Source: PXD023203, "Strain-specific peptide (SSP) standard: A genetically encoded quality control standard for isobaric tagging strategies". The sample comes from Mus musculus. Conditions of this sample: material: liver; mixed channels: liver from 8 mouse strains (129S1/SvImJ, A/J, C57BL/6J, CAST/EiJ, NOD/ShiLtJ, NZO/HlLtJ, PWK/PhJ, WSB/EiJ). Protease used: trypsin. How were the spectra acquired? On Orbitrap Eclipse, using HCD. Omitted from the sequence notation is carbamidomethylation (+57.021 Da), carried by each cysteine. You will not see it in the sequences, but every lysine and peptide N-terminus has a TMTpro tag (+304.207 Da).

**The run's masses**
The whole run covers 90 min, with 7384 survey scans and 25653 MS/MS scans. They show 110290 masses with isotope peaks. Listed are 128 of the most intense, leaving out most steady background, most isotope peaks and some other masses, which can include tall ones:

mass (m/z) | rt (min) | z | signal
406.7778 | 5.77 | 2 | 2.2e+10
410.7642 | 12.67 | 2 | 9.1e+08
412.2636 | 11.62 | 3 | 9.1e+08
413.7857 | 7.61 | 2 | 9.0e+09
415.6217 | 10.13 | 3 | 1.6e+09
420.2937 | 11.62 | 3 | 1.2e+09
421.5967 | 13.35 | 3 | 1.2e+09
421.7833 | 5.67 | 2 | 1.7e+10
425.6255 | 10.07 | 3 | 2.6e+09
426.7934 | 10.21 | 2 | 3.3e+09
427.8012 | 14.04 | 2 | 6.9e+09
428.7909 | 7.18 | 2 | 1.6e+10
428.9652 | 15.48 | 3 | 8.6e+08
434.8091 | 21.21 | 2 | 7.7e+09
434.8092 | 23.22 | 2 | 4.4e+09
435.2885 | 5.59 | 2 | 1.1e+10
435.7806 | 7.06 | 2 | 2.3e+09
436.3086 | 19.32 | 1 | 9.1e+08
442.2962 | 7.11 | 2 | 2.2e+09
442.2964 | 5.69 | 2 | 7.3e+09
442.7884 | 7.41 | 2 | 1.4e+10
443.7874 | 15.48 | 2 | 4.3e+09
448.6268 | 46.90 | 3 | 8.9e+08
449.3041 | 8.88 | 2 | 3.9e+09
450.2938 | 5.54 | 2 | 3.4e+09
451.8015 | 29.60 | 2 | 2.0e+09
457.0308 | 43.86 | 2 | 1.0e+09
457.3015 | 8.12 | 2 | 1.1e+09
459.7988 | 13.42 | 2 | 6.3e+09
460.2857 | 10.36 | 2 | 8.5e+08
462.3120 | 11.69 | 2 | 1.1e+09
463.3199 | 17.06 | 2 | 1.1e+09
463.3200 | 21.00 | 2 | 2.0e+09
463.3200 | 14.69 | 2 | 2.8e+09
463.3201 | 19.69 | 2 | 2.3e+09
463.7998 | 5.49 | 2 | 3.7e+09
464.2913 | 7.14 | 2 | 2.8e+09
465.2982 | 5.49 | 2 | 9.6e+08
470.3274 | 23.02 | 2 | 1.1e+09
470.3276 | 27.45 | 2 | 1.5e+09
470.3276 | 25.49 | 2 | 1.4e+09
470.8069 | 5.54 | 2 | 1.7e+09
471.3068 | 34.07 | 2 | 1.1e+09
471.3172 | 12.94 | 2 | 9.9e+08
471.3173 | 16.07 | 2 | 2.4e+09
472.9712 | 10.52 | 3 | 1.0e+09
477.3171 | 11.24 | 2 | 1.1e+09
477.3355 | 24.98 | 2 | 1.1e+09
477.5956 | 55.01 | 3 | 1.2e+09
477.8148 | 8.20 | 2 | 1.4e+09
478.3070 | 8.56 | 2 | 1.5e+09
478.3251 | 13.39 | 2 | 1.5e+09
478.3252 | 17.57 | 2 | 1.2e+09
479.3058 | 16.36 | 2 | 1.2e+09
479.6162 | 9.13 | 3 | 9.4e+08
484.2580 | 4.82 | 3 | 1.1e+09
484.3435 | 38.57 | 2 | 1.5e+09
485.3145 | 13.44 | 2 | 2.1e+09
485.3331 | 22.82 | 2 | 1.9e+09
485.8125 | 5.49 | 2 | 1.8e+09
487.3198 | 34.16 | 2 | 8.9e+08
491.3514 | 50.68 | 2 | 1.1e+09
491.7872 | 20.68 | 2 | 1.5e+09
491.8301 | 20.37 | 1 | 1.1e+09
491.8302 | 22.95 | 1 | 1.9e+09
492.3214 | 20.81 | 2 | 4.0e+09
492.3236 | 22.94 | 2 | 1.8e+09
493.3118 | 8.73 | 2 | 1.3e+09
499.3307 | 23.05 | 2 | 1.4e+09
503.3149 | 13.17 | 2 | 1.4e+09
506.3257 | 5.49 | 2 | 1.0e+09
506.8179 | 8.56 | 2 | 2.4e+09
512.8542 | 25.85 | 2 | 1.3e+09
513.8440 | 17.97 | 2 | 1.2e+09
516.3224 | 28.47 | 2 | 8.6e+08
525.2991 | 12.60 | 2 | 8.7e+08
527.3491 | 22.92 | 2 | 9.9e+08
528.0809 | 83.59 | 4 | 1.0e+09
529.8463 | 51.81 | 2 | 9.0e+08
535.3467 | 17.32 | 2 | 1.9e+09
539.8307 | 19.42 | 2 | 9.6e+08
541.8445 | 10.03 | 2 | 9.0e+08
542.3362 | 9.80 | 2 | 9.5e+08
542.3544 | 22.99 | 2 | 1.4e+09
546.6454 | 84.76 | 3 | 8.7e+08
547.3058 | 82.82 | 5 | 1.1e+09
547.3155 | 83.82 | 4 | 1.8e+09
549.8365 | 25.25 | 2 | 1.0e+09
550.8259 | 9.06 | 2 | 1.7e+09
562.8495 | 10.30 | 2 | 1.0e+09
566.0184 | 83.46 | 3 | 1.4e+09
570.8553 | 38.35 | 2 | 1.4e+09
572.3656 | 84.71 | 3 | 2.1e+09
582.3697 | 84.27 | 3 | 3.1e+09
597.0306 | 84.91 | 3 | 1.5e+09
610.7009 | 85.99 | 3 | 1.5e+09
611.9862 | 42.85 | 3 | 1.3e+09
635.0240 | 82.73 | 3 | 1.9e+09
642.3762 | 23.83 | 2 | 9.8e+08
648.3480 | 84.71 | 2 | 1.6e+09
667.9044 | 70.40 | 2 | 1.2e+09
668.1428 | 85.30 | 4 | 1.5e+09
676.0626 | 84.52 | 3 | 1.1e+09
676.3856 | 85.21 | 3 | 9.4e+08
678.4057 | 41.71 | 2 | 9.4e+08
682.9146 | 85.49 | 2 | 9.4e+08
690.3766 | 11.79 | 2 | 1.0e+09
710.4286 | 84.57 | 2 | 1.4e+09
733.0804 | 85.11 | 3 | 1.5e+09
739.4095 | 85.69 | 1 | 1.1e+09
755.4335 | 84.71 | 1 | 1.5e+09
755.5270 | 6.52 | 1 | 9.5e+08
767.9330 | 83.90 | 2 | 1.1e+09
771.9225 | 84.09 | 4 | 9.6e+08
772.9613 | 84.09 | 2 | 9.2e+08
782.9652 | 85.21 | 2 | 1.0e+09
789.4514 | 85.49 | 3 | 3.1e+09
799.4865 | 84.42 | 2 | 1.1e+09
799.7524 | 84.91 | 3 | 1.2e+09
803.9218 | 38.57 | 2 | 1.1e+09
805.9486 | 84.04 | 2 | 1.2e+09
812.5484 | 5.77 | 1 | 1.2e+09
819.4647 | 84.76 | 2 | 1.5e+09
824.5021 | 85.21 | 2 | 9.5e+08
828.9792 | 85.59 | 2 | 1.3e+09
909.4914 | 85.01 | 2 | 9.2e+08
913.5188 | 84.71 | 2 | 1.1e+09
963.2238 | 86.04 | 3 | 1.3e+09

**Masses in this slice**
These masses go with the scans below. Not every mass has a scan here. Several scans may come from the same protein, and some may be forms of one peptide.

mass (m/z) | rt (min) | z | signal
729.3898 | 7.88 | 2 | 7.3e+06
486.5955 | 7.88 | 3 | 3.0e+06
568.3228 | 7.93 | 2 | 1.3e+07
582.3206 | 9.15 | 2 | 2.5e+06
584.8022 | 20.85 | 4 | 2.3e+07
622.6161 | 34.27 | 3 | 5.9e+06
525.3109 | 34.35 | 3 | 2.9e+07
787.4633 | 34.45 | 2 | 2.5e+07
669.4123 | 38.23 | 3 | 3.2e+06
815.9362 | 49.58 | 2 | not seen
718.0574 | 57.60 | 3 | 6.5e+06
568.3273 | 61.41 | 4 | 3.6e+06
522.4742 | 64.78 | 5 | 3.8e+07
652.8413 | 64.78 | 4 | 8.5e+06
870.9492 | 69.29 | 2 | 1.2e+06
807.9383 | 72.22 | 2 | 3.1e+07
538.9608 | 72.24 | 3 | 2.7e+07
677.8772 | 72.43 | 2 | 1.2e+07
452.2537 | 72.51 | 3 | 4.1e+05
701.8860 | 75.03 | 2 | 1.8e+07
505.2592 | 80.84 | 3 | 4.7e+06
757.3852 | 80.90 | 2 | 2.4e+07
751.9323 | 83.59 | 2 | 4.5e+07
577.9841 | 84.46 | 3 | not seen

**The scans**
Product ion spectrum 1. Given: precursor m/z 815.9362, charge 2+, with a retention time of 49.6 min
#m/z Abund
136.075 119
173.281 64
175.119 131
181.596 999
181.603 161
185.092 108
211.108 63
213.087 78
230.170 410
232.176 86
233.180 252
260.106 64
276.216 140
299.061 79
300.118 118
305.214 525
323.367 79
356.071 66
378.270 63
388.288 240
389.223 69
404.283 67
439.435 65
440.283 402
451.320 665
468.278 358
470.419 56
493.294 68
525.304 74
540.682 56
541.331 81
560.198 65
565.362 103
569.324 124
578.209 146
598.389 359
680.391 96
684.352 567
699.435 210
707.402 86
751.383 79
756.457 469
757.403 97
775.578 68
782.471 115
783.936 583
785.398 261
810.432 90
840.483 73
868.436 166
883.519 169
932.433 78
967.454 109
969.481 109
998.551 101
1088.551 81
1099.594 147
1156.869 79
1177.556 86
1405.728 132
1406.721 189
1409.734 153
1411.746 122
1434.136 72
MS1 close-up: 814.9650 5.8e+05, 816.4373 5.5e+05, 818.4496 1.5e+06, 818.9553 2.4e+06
Explained peaks: {"451.320": "y1", "598.389": "y2", "699.435": "y3", "468.278": "b1", "569.324": "b2", "684.352": "b3", "785.398": "b4", "932.433": "b5", "782.471": "y4-CH4SO", "883.519": "y5-CH4SO", "998.551": "y6-CH4SO", "1099.594": "y7-CH4SO", "868.436": "b5-CH4SO", "969.481": "b6-CH4SO", "440.283": "a1", "541.331": "a2", "757.403": "a4", "783.936": "prec-CH4SO^2", "136.075": "imm. Y", "305.214": "tag ion"}
Putative peptide: YTDTM(ox)TFK (confidence 99%)
Protein: UDP-glucuronosyltransferase (Ugt1a10, E9PXN7)

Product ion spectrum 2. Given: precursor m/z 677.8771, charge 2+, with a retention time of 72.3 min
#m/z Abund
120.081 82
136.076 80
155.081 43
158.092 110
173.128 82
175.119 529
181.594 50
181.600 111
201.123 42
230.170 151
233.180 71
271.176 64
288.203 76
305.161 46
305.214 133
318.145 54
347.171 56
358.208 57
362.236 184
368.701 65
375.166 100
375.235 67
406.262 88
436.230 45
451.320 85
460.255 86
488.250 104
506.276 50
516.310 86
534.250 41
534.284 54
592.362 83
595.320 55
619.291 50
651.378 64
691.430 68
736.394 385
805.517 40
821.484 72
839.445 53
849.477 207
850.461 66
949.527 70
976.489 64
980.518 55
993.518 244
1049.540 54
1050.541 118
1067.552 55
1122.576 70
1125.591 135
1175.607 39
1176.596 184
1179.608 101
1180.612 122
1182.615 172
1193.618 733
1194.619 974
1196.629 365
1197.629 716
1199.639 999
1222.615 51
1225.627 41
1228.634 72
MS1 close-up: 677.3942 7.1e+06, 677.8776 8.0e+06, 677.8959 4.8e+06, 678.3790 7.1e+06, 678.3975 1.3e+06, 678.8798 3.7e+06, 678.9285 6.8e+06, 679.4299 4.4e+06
Explained peaks: {"175.119": "y1", "288.203": "y2", "375.235": "y3", "506.276": "y4", "839.445": "y7", "993.518": "y9", "362.236": "b1", "516.310": "b3", "736.394": "b5", "849.477": "b6", "980.518": "b7", "1067.552": "b8", "158.092": "y1-NH3", "271.176": "y2-NH3", "358.208": "y3-NH3", "976.489": "y9-NH3", "1049.540": "b8-H2O", "821.484": "a6", "318.145": "int. PGY", "375.166": "int. PGYG", "488.250": "int. PGYGI", "619.291": "int. PGYGIM", "136.076": "imm. Y", "305.214": "tag ion"}
Putative peptide: GPGYGIMSIR (confidence 99%)
Protein: a variant or close relative of 2-oxoisovalerate dehydrogenase subunit alpha, mitochondrial (Bckdha, P50136)

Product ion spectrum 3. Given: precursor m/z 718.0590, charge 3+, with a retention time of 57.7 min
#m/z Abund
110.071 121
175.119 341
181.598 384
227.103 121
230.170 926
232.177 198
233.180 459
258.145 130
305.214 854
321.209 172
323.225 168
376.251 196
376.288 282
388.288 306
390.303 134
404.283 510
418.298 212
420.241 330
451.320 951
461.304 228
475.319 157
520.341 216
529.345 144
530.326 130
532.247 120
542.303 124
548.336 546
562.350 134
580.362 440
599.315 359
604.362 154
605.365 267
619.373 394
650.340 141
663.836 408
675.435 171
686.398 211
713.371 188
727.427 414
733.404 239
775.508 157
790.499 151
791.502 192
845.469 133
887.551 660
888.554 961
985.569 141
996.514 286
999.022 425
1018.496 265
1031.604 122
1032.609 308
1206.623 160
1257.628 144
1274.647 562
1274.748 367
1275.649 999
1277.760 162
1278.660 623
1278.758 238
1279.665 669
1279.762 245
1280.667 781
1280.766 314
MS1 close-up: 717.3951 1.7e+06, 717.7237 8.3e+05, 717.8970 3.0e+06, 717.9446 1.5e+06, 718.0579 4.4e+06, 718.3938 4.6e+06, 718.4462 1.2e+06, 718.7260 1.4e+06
Explained peaks: {"451.320": "y1", "580.362": "y2", "727.427": "y3", "420.241": "b1", "599.315": "b5^2", "663.836": "b6^2", "713.371": "b7^2", "562.350": "y2-H2O", "305.214": "tag ion"}
Putative peptide: DKDDDEVFEK (confidence 99%)
Protein: Eukaryotic translation initiation factor 4 gamma 1 (Eif4g1, Q6NZJ6)
Probably co-isolated: VGSPPLEK [z=2] - b2 461.304, b3 548.336, y4 790.499, y5 887.551, y7 1031.604

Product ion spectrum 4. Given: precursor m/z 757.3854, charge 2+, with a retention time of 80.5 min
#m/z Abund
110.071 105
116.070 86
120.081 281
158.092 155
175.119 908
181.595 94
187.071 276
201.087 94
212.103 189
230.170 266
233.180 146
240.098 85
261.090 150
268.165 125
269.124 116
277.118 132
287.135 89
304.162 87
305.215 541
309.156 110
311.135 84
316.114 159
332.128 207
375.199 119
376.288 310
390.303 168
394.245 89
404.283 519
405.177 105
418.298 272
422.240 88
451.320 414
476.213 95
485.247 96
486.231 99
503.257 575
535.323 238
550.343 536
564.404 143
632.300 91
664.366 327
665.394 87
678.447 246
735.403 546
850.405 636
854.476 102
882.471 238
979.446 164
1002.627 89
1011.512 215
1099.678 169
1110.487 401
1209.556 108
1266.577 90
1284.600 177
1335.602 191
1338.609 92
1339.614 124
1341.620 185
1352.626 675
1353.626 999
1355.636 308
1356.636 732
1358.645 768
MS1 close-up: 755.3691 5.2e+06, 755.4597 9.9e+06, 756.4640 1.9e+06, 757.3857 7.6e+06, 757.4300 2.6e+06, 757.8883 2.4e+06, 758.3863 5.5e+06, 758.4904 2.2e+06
Explained peaks: {"175.119": "y1", "304.162": "y2", "375.199": "y3", "503.257": "y4", "632.300": "y5", "850.405": "y7", "979.446": "y8", "1110.487": "y9", "404.283": "b1", "535.323": "b2", "664.366": "b3", "735.403": "b4", "882.471": "b5", "1011.512": "b6", "158.092": "y1-NH3", "287.135": "y2-NH3", "485.247": "y4-H2O", "486.231": "y4-NH3", "376.288": "a1", "854.476": "a5", "332.128": "int. MEA", "405.177": "int. FEQ", "476.213": "int. AFEQ", "120.081": "imm. F", "305.215": "tag ion"}
Putative peptide: VMEAFEQAER (confidence 99%)
Protein: 2-oxoisovalerate dehydrogenase subunit alpha, mitochondrial (Bckdha, P50136)

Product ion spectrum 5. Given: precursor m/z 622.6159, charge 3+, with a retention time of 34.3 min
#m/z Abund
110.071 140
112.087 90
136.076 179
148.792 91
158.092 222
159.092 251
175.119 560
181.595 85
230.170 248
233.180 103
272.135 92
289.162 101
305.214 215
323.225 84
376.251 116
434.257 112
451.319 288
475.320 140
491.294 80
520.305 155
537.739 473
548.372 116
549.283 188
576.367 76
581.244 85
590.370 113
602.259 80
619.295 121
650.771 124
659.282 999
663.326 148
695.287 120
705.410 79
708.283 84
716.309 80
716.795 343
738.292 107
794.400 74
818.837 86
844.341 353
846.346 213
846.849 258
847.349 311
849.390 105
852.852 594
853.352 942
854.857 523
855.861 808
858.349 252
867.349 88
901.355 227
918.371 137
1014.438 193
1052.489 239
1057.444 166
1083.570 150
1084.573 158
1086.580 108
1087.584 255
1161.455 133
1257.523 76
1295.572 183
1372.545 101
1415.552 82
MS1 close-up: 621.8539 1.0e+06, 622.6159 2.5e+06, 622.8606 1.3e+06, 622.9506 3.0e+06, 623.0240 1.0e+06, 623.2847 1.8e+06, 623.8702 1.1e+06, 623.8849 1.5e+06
Explained peaks: none
Putative peptide: unknown

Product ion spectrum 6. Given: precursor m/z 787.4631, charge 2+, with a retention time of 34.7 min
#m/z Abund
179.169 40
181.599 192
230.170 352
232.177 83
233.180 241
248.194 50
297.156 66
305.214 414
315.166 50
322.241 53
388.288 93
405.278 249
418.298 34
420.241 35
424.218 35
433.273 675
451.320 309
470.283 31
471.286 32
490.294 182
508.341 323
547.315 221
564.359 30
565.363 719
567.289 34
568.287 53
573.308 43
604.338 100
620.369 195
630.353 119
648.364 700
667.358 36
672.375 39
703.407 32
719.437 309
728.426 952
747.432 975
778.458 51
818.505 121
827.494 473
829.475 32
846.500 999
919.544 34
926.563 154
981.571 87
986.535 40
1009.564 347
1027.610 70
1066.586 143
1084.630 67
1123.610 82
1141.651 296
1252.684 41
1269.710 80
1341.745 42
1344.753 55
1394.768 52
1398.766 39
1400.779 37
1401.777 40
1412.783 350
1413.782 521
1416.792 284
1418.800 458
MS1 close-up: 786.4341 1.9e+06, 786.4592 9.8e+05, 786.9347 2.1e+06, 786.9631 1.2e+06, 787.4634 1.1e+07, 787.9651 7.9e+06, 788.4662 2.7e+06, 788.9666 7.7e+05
Explained peaks: {"451.320": "y1", "508.341": "y2", "565.363": "y3", "728.426": "y4", "827.494": "y5", "926.563": "y6", "1027.610": "y7", "1084.630": "y8", "1141.651": "y9", "433.273": "b1", "490.294": "b2", "547.315": "b3", "648.364": "b4", "747.432": "b5", "846.500": "b6", "1009.564": "b7", "1066.586": "b8", "1123.610": "b9", "630.353": "b4-H2O", "829.475": "b6-NH3", "405.278": "a1", "620.369": "a4", "719.437": "a5", "818.505": "a6", "981.571": "a7", "778.458": "prec-H2O^2", "315.166": "int. GGTV", "305.214": "tag ion"}
Putative peptide: QGGTVVYGGK (confidence 99%)
Protein: Alpha-aminoadipic semialdehyde dehydrogenase (Aldh7a1, Q9DBF1)

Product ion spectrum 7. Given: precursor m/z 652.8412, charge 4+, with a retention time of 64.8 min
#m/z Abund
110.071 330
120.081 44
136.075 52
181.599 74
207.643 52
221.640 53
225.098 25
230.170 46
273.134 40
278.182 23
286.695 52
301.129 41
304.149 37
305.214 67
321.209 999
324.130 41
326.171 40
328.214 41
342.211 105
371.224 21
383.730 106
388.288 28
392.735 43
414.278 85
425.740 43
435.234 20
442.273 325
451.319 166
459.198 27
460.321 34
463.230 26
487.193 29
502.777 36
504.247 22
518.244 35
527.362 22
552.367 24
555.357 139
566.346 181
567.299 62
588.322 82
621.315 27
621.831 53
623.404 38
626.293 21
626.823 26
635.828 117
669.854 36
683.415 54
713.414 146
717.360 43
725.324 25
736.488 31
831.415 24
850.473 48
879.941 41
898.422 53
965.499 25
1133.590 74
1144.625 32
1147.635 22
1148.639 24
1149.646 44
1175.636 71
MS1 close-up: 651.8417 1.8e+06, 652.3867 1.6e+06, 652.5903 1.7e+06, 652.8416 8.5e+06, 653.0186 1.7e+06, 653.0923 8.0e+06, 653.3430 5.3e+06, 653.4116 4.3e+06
Explained peaks: {"451.319": "y1", "566.346": "y2", "713.414": "y3", "850.473": "y4", "425.740": "y4^2", "965.499": "y5", "1175.636": "y7", "588.322": "y7^2", "669.854": "y8^2", "831.415": "y11^2", "442.273": "b1", "221.640": "b1^2", "555.357": "b2", "278.182": "b2^2", "683.415": "b3", "342.211": "b3^2", "392.735": "b4^2", "502.777": "b6^2", "1133.590": "b7", "567.299": "b7^2", "635.828": "b8^2", "717.360": "b9^2", "879.941": "b12^2", "383.730": "b4-H2O^2", "626.823": "b8-H2O^2", "414.278": "a1", "527.362": "a2", "273.134": "int. HY-CO", "301.129": "int. HY", "324.130": "int. GEH", "326.171": "int. PLD", "463.230": "int. PLDH", "487.193": "int. YGEH", "725.324": "int. PLDHFD", "110.071": "imm. H", "120.081": "imm. F", "136.075": "imm. Y", "305.214": "tag ion"}
Putative peptide: HLQTYGEHYPLDHFDK (confidence 99%)
Protein: a variant or close relative of 2-oxoisovalerate dehydrogenase subunit alpha, mitochondrial (Bckdha, P50136)

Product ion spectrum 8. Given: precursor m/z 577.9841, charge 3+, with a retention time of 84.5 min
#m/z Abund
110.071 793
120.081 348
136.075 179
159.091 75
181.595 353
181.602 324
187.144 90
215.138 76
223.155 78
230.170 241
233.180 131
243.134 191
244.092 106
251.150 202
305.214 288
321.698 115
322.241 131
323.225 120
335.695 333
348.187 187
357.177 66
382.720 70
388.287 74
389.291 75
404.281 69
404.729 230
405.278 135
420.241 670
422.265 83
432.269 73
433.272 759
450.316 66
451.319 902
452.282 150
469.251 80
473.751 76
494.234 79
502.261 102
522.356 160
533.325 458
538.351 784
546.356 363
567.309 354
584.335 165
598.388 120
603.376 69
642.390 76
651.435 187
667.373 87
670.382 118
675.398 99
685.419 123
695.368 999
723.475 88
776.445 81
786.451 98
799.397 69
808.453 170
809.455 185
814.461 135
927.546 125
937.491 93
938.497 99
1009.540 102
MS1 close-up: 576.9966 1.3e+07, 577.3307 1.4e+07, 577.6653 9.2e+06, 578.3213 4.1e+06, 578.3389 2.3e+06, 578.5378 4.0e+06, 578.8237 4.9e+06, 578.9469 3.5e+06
Explained peaks: {"451.319": "y1", "598.388": "y2", "786.451": "y4", "420.241": "b1", "533.325": "b2", "670.382": "b3", "335.695": "b3^2", "473.751": "b5^2", "502.261": "b6^2", "642.390": "a3", "110.071": "imm. H", "120.081": "imm. F", "305.214": "tag ion"}
Putative peptide: DLHFEGMFK (confidence 90%)
Protein: ER membrane protein complex subunit 3 (Emc3, Q99KI3)

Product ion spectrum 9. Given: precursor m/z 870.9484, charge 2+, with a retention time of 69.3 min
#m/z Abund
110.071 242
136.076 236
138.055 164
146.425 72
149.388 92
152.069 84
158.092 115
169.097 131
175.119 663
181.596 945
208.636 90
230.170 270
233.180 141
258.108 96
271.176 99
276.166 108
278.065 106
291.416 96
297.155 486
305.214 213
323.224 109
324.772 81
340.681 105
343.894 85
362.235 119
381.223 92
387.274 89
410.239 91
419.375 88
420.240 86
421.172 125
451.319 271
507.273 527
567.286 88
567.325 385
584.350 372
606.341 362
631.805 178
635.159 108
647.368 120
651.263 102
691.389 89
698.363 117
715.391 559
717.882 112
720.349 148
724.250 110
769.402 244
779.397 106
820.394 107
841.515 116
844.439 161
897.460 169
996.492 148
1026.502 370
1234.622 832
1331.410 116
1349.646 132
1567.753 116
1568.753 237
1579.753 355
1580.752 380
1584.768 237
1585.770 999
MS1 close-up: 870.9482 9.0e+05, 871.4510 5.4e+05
Explained peaks: {"175.119": "y1", "584.350": "y5", "715.391": "y6", "844.439": "y7", "1234.622": "y10", "1349.646": "y11", "507.273": "b2", "606.341": "b3", "769.402": "b4", "897.460": "b5", "1026.502": "b6", "158.092": "y1-NH3", "271.176": "y2-NH3", "567.325": "y5-NH3", "698.363": "y6-NH3", "297.155": "int. PAQ", "410.239": "int. PAQL", "421.172": "int. YQE", "136.076": "imm. Y", "305.214": "tag ion"}
Putative peptide: SDVYQEMPAQLR (confidence 99%)
Protein: 2-oxoisovalerate dehydrogenase subunit alpha, mitochondrial (Bckdha, P50136)

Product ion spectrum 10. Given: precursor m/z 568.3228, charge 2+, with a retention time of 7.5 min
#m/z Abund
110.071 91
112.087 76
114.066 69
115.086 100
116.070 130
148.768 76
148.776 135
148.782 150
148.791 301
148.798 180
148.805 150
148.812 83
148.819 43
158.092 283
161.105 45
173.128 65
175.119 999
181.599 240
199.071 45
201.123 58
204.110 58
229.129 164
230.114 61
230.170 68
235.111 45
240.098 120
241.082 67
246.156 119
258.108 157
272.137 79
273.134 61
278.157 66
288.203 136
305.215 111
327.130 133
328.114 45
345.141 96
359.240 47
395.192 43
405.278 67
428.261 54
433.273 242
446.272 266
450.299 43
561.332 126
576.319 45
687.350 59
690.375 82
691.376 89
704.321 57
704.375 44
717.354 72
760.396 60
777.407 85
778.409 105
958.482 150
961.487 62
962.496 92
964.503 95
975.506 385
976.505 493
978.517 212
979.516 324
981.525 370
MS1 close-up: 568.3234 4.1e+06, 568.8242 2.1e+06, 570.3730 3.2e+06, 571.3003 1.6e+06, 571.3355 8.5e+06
Explained peaks: {"175.119": "y1", "246.156": "y2", "359.240": "y3", "446.272": "y4", "433.273": "b1", "561.332": "b2", "690.375": "b3", "777.407": "b4", "158.092": "y1-NH3", "229.129": "y2-NH3", "428.261": "y4-H2O", "405.278": "a1", "327.130": "int. QES-H2O", "345.141": "int. QES", "112.087": "imm. R-NH3", "305.215": "tag ion"}
Putative peptide: QQESLAR (confidence 99%)
Protein: 2-oxoisovalerate dehydrogenase subunit alpha, mitochondrial (Bckdha, P50136)

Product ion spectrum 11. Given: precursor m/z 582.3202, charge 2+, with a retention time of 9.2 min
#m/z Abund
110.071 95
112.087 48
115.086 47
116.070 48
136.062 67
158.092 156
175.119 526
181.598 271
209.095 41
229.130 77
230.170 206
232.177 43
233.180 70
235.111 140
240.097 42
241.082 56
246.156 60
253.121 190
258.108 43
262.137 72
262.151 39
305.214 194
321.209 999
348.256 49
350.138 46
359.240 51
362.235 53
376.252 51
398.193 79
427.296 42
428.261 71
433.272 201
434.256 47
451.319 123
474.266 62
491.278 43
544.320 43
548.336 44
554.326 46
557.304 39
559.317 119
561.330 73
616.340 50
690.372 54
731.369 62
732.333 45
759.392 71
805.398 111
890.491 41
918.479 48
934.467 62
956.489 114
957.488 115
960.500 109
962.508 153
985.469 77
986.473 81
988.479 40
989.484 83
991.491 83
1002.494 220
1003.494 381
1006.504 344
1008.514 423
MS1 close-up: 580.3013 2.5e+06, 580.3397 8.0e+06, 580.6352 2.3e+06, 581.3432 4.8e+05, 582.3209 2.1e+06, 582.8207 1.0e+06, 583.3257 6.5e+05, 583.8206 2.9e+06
Compared with scan 10, the neutral mass is about 27.99 Da heavier. Recurring here: scan 10's b1, b2, b3, y1, y2 and y3. Shifted by that mass: scan 10's b4 to 805.398, y4 to 474.266.
Explained peaks: {"175.119": "y1", "246.156": "y2", "359.240": "y3", "474.266": "y4", "731.369": "y6", "433.272": "b1", "561.330": "b2", "690.372": "b3", "805.398": "b4", "918.479": "b5", "158.092": "y1-NH3", "229.130": "y2-NH3", "890.491": "a5", "112.087": "imm. R-NH3", "305.214": "tag ion"}
Putative peptide: QQES(fo)LAR (confidence 90%)
Protein: 2-oxoisovalerate dehydrogenase subunit alpha, mitochondrial (Bckdha, P50136)

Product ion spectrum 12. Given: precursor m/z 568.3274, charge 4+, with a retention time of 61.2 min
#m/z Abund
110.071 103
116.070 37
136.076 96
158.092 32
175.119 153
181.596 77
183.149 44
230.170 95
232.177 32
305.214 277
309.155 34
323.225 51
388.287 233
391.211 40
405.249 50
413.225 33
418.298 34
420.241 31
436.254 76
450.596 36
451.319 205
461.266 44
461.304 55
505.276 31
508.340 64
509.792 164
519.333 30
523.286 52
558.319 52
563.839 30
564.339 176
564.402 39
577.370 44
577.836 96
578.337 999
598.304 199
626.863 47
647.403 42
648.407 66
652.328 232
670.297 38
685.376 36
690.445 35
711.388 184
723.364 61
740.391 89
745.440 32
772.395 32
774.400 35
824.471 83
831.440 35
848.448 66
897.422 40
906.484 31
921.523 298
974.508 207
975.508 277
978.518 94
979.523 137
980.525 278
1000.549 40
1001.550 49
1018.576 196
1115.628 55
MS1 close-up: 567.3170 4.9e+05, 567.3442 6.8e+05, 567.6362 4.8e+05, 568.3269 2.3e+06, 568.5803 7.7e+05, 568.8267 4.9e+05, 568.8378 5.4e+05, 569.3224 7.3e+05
Explained peaks: {"175.119": "y1", "413.225": "y3", "598.304": "y5", "711.388": "y6", "824.471": "y7", "921.523": "y8", "461.266": "y8^2", "1018.576": "y9", "509.792": "y9^2", "1115.628": "y10", "558.319": "y10^2", "436.254": "b1", "523.286": "b2", "652.328": "b3", "723.364": "b4", "578.337": "b5^2", "626.863": "b6^2", "158.092": "y1-NH3", "1001.550": "y9-NH3", "505.276": "b2-H2O", "405.249": "int. PPPL", "110.071": "imm. H", "305.214": "tag ion"}
Putative peptide: MSEAKPPPLLGQHTR (confidence 99%)
Protein: Succinyl-CoA:glutarate CoA-transferase (Sugct, Q7TNE1)

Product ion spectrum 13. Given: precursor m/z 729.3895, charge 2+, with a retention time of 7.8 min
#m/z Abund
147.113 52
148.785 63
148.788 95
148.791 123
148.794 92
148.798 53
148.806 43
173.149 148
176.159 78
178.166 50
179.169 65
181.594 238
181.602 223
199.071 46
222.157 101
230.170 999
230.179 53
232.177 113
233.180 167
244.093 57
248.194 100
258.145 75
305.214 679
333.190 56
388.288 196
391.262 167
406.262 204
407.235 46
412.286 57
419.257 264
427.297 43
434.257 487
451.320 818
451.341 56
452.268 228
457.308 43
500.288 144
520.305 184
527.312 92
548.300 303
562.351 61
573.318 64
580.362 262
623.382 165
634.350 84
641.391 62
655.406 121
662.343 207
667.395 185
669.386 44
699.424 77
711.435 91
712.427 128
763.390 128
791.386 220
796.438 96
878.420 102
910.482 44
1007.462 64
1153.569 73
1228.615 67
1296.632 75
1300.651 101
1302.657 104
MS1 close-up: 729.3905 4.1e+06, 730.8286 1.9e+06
Explained peaks: {"451.320": "y1", "580.362": "y2", "667.395": "y3", "796.438": "y4", "910.482": "y5", "419.257": "b1", "548.300": "b2", "662.343": "b3", "791.386": "b4", "878.420": "b5", "1007.462": "b6", "562.351": "y2-H2O", "391.262": "a1", "520.305": "a2", "634.350": "a3", "763.390": "a4", "305.214": "tag ion"}
Putative peptide: NENESEK (confidence 99%)
Protein: Eukaryotic translation initiation factor 1A, X-chromosomal (Eif1ax, Q8BMJ3) (or a close relative)

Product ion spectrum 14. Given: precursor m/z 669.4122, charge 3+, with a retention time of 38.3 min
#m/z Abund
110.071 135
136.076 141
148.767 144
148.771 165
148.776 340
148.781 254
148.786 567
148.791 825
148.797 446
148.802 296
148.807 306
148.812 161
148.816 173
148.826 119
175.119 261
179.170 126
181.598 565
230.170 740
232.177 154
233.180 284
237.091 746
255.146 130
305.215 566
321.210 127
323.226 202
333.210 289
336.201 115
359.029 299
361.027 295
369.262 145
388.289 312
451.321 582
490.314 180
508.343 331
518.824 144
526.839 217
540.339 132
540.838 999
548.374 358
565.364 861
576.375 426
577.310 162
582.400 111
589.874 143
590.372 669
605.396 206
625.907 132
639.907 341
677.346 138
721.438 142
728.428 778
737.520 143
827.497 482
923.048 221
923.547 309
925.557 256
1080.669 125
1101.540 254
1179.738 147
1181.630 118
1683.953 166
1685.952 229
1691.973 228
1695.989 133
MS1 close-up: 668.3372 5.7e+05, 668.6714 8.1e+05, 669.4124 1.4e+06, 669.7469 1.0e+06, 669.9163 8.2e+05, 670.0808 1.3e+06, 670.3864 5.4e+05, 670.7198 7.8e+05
Relative to scan 6, the neutral mass is about 432.30 Da heavier. The peaks in common include that scan's y1, y2, y3, y4 and y5. Moved by the same mass: scan 6's b4 to 1080.669 (b5 here), b5 to 1179.738 (b6 here).
Explained peaks: {"451.321": "y1", "508.343": "y2", "565.364": "y3", "728.428": "y4", "827.497": "y5", "737.520": "b1", "369.262": "b1^2", "490.314": "b4^2", "1080.669": "b5", "540.838": "b5^2", "1179.738": "b6", "590.372": "b6^2", "639.907": "b7^2", "721.438": "b8^2", "136.076": "imm. Y", "305.215": "tag ion"}
Putative peptide: KQGGTVVYGGK (confidence 99%)
Protein: Alpha-aminoadipic semialdehyde dehydrogenase (Aldh7a1, Q9DBF1)

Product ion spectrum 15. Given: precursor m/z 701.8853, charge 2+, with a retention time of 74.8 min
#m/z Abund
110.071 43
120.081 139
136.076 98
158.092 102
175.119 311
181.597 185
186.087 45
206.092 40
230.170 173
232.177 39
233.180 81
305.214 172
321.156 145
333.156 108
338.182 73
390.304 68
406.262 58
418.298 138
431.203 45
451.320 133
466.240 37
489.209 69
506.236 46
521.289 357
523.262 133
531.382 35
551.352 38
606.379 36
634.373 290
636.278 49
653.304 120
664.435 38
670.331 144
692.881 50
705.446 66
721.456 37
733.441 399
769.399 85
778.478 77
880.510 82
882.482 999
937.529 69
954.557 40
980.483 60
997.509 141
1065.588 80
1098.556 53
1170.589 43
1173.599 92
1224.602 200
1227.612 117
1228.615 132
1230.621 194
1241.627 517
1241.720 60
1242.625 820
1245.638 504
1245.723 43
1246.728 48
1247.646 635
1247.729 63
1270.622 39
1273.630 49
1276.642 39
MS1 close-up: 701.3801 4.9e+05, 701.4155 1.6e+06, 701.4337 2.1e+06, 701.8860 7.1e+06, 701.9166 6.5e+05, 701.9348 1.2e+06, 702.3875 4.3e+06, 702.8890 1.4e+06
Explained peaks: {"175.119": "y1", "338.182": "y2", "466.240": "y3", "523.262": "y4", "670.331": "y5", "769.399": "y6", "882.482": "y7", "997.509": "y8", "406.262": "b1", "521.289": "b2", "634.373": "b3", "733.441": "b4", "880.510": "b5", "937.529": "b6", "1065.588": "b7", "158.092": "y1-NH3", "321.156": "y2-NH3", "506.236": "y4-NH3", "653.304": "y5-NH3", "980.483": "y8-NH3", "606.379": "a3", "705.446": "a4", "692.881": "prec-H2O^2", "186.087": "int. GQ", "333.156": "int. FGQ", "120.081": "imm. F", "136.076": "imm. Y", "305.214": "tag ion"}
Putative peptide: TDLVFGQYR (confidence 99%)
Protein: 2-oxoisovalerate dehydrogenase subunit alpha, mitochondrial (Bckdha, P50136)

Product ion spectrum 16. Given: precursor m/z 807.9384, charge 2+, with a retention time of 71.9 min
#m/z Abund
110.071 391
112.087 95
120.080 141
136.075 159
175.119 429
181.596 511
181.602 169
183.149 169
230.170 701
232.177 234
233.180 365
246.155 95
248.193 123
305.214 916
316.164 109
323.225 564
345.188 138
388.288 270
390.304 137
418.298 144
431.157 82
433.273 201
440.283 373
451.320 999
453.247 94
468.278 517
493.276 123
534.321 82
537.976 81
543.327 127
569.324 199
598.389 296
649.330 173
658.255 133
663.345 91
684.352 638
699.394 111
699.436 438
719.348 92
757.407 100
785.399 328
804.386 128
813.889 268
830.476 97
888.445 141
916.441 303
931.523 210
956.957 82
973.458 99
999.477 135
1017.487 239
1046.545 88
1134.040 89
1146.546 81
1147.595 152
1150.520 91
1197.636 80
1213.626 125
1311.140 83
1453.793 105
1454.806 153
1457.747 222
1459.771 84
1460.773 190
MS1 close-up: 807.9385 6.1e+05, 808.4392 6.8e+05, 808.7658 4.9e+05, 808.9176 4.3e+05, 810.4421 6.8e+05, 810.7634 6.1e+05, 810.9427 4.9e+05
Compared with scan 1, the neutral mass is about 16.00 Da lighter. Recurring here: that scan's b1, b2, b3, b4, y1, y2 and y3. Moved by the same mass: that scan's b5 to 916.441.
Explained peaks: {"451.320": "y1", "598.389": "y2", "699.436": "y3", "830.476": "y4", "931.523": "y5", "1046.545": "y6", "1147.595": "y7", "468.278": "b1", "569.324": "b2", "684.352": "b3", "785.399": "b4", "916.441": "b5", "1017.487": "b6", "999.477": "b6-H2O", "1146.546": "b7-H2O", "440.283": "a1", "757.407": "a4", "888.445": "a5", "120.080": "imm. F", "136.075": "imm. Y", "305.214": "tag ion"}
Putative peptide: YTDTMTFK (confidence 99%)
Protein: UDP-glucuronosyltransferase (Ugt1a10, E9PXN7)

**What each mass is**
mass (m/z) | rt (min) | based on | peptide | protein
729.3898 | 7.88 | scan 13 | NENESEK | Eif1ax (or a close relative)
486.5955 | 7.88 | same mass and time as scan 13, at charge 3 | NENESEK | Eif1ax (or a close relative)
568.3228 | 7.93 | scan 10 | QQESLAR | Bckdha
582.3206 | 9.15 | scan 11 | QQES(fo)LAR | Bckdha
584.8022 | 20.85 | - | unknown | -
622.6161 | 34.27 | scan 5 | unknown | -
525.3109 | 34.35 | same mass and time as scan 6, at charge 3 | QGGTVVYGGK | Aldh7a1
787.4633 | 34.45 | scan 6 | QGGTVVYGGK | Aldh7a1
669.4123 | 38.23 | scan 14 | KQGGTVVYGGK | Aldh7a1
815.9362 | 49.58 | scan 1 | YTDTM(ox)TFK | Ugt1a10
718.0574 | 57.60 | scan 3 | DKDDDEVFEK | Eif4g1
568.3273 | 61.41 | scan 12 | MSEAKPPPLLGQHTR | Sugct
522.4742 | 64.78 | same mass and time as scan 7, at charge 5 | HLQTYGEHYPLDHFDK | a variant or close relative of Bckdha
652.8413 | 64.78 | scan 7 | HLQTYGEHYPLDHFDK | a variant or close relative of Bckdha
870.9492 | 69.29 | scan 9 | SDVYQEMPAQLR | Bckdha
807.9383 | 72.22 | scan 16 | YTDTMTFK | Ugt1a10
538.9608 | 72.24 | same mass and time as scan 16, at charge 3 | YTDTMTFK | Ugt1a10
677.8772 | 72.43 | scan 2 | GPGYGIMSIR | a variant or close relative of Bckdha
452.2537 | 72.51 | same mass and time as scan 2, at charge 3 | GPGYGIMSIR | a variant or close relative of Bckdha
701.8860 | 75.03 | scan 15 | TDLVFGQYR | Bckdha
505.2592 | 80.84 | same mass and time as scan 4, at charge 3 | VMEAFEQAER | Bckdha
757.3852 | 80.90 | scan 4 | VMEAFEQAER | Bckdha
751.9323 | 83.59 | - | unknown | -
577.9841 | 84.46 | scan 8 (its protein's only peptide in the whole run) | DLHFEGMFK | Emc3 (rests on one peptide)

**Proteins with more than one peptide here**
- Scans 2, 4, 7, 9, 10, 11 and 15: 6 peptides of 2-oxoisovalerate dehydrogenase subunit alpha, mitochondrial (Bckdha, P50136) or of its close relatives.
- Scans 6 and 14: 2 peptides of Alpha-aminoadipic semialdehyde dehydrogenase (Aldh7a1, Q9DBF1). These scans cover residues 390-400 of its 539 residues.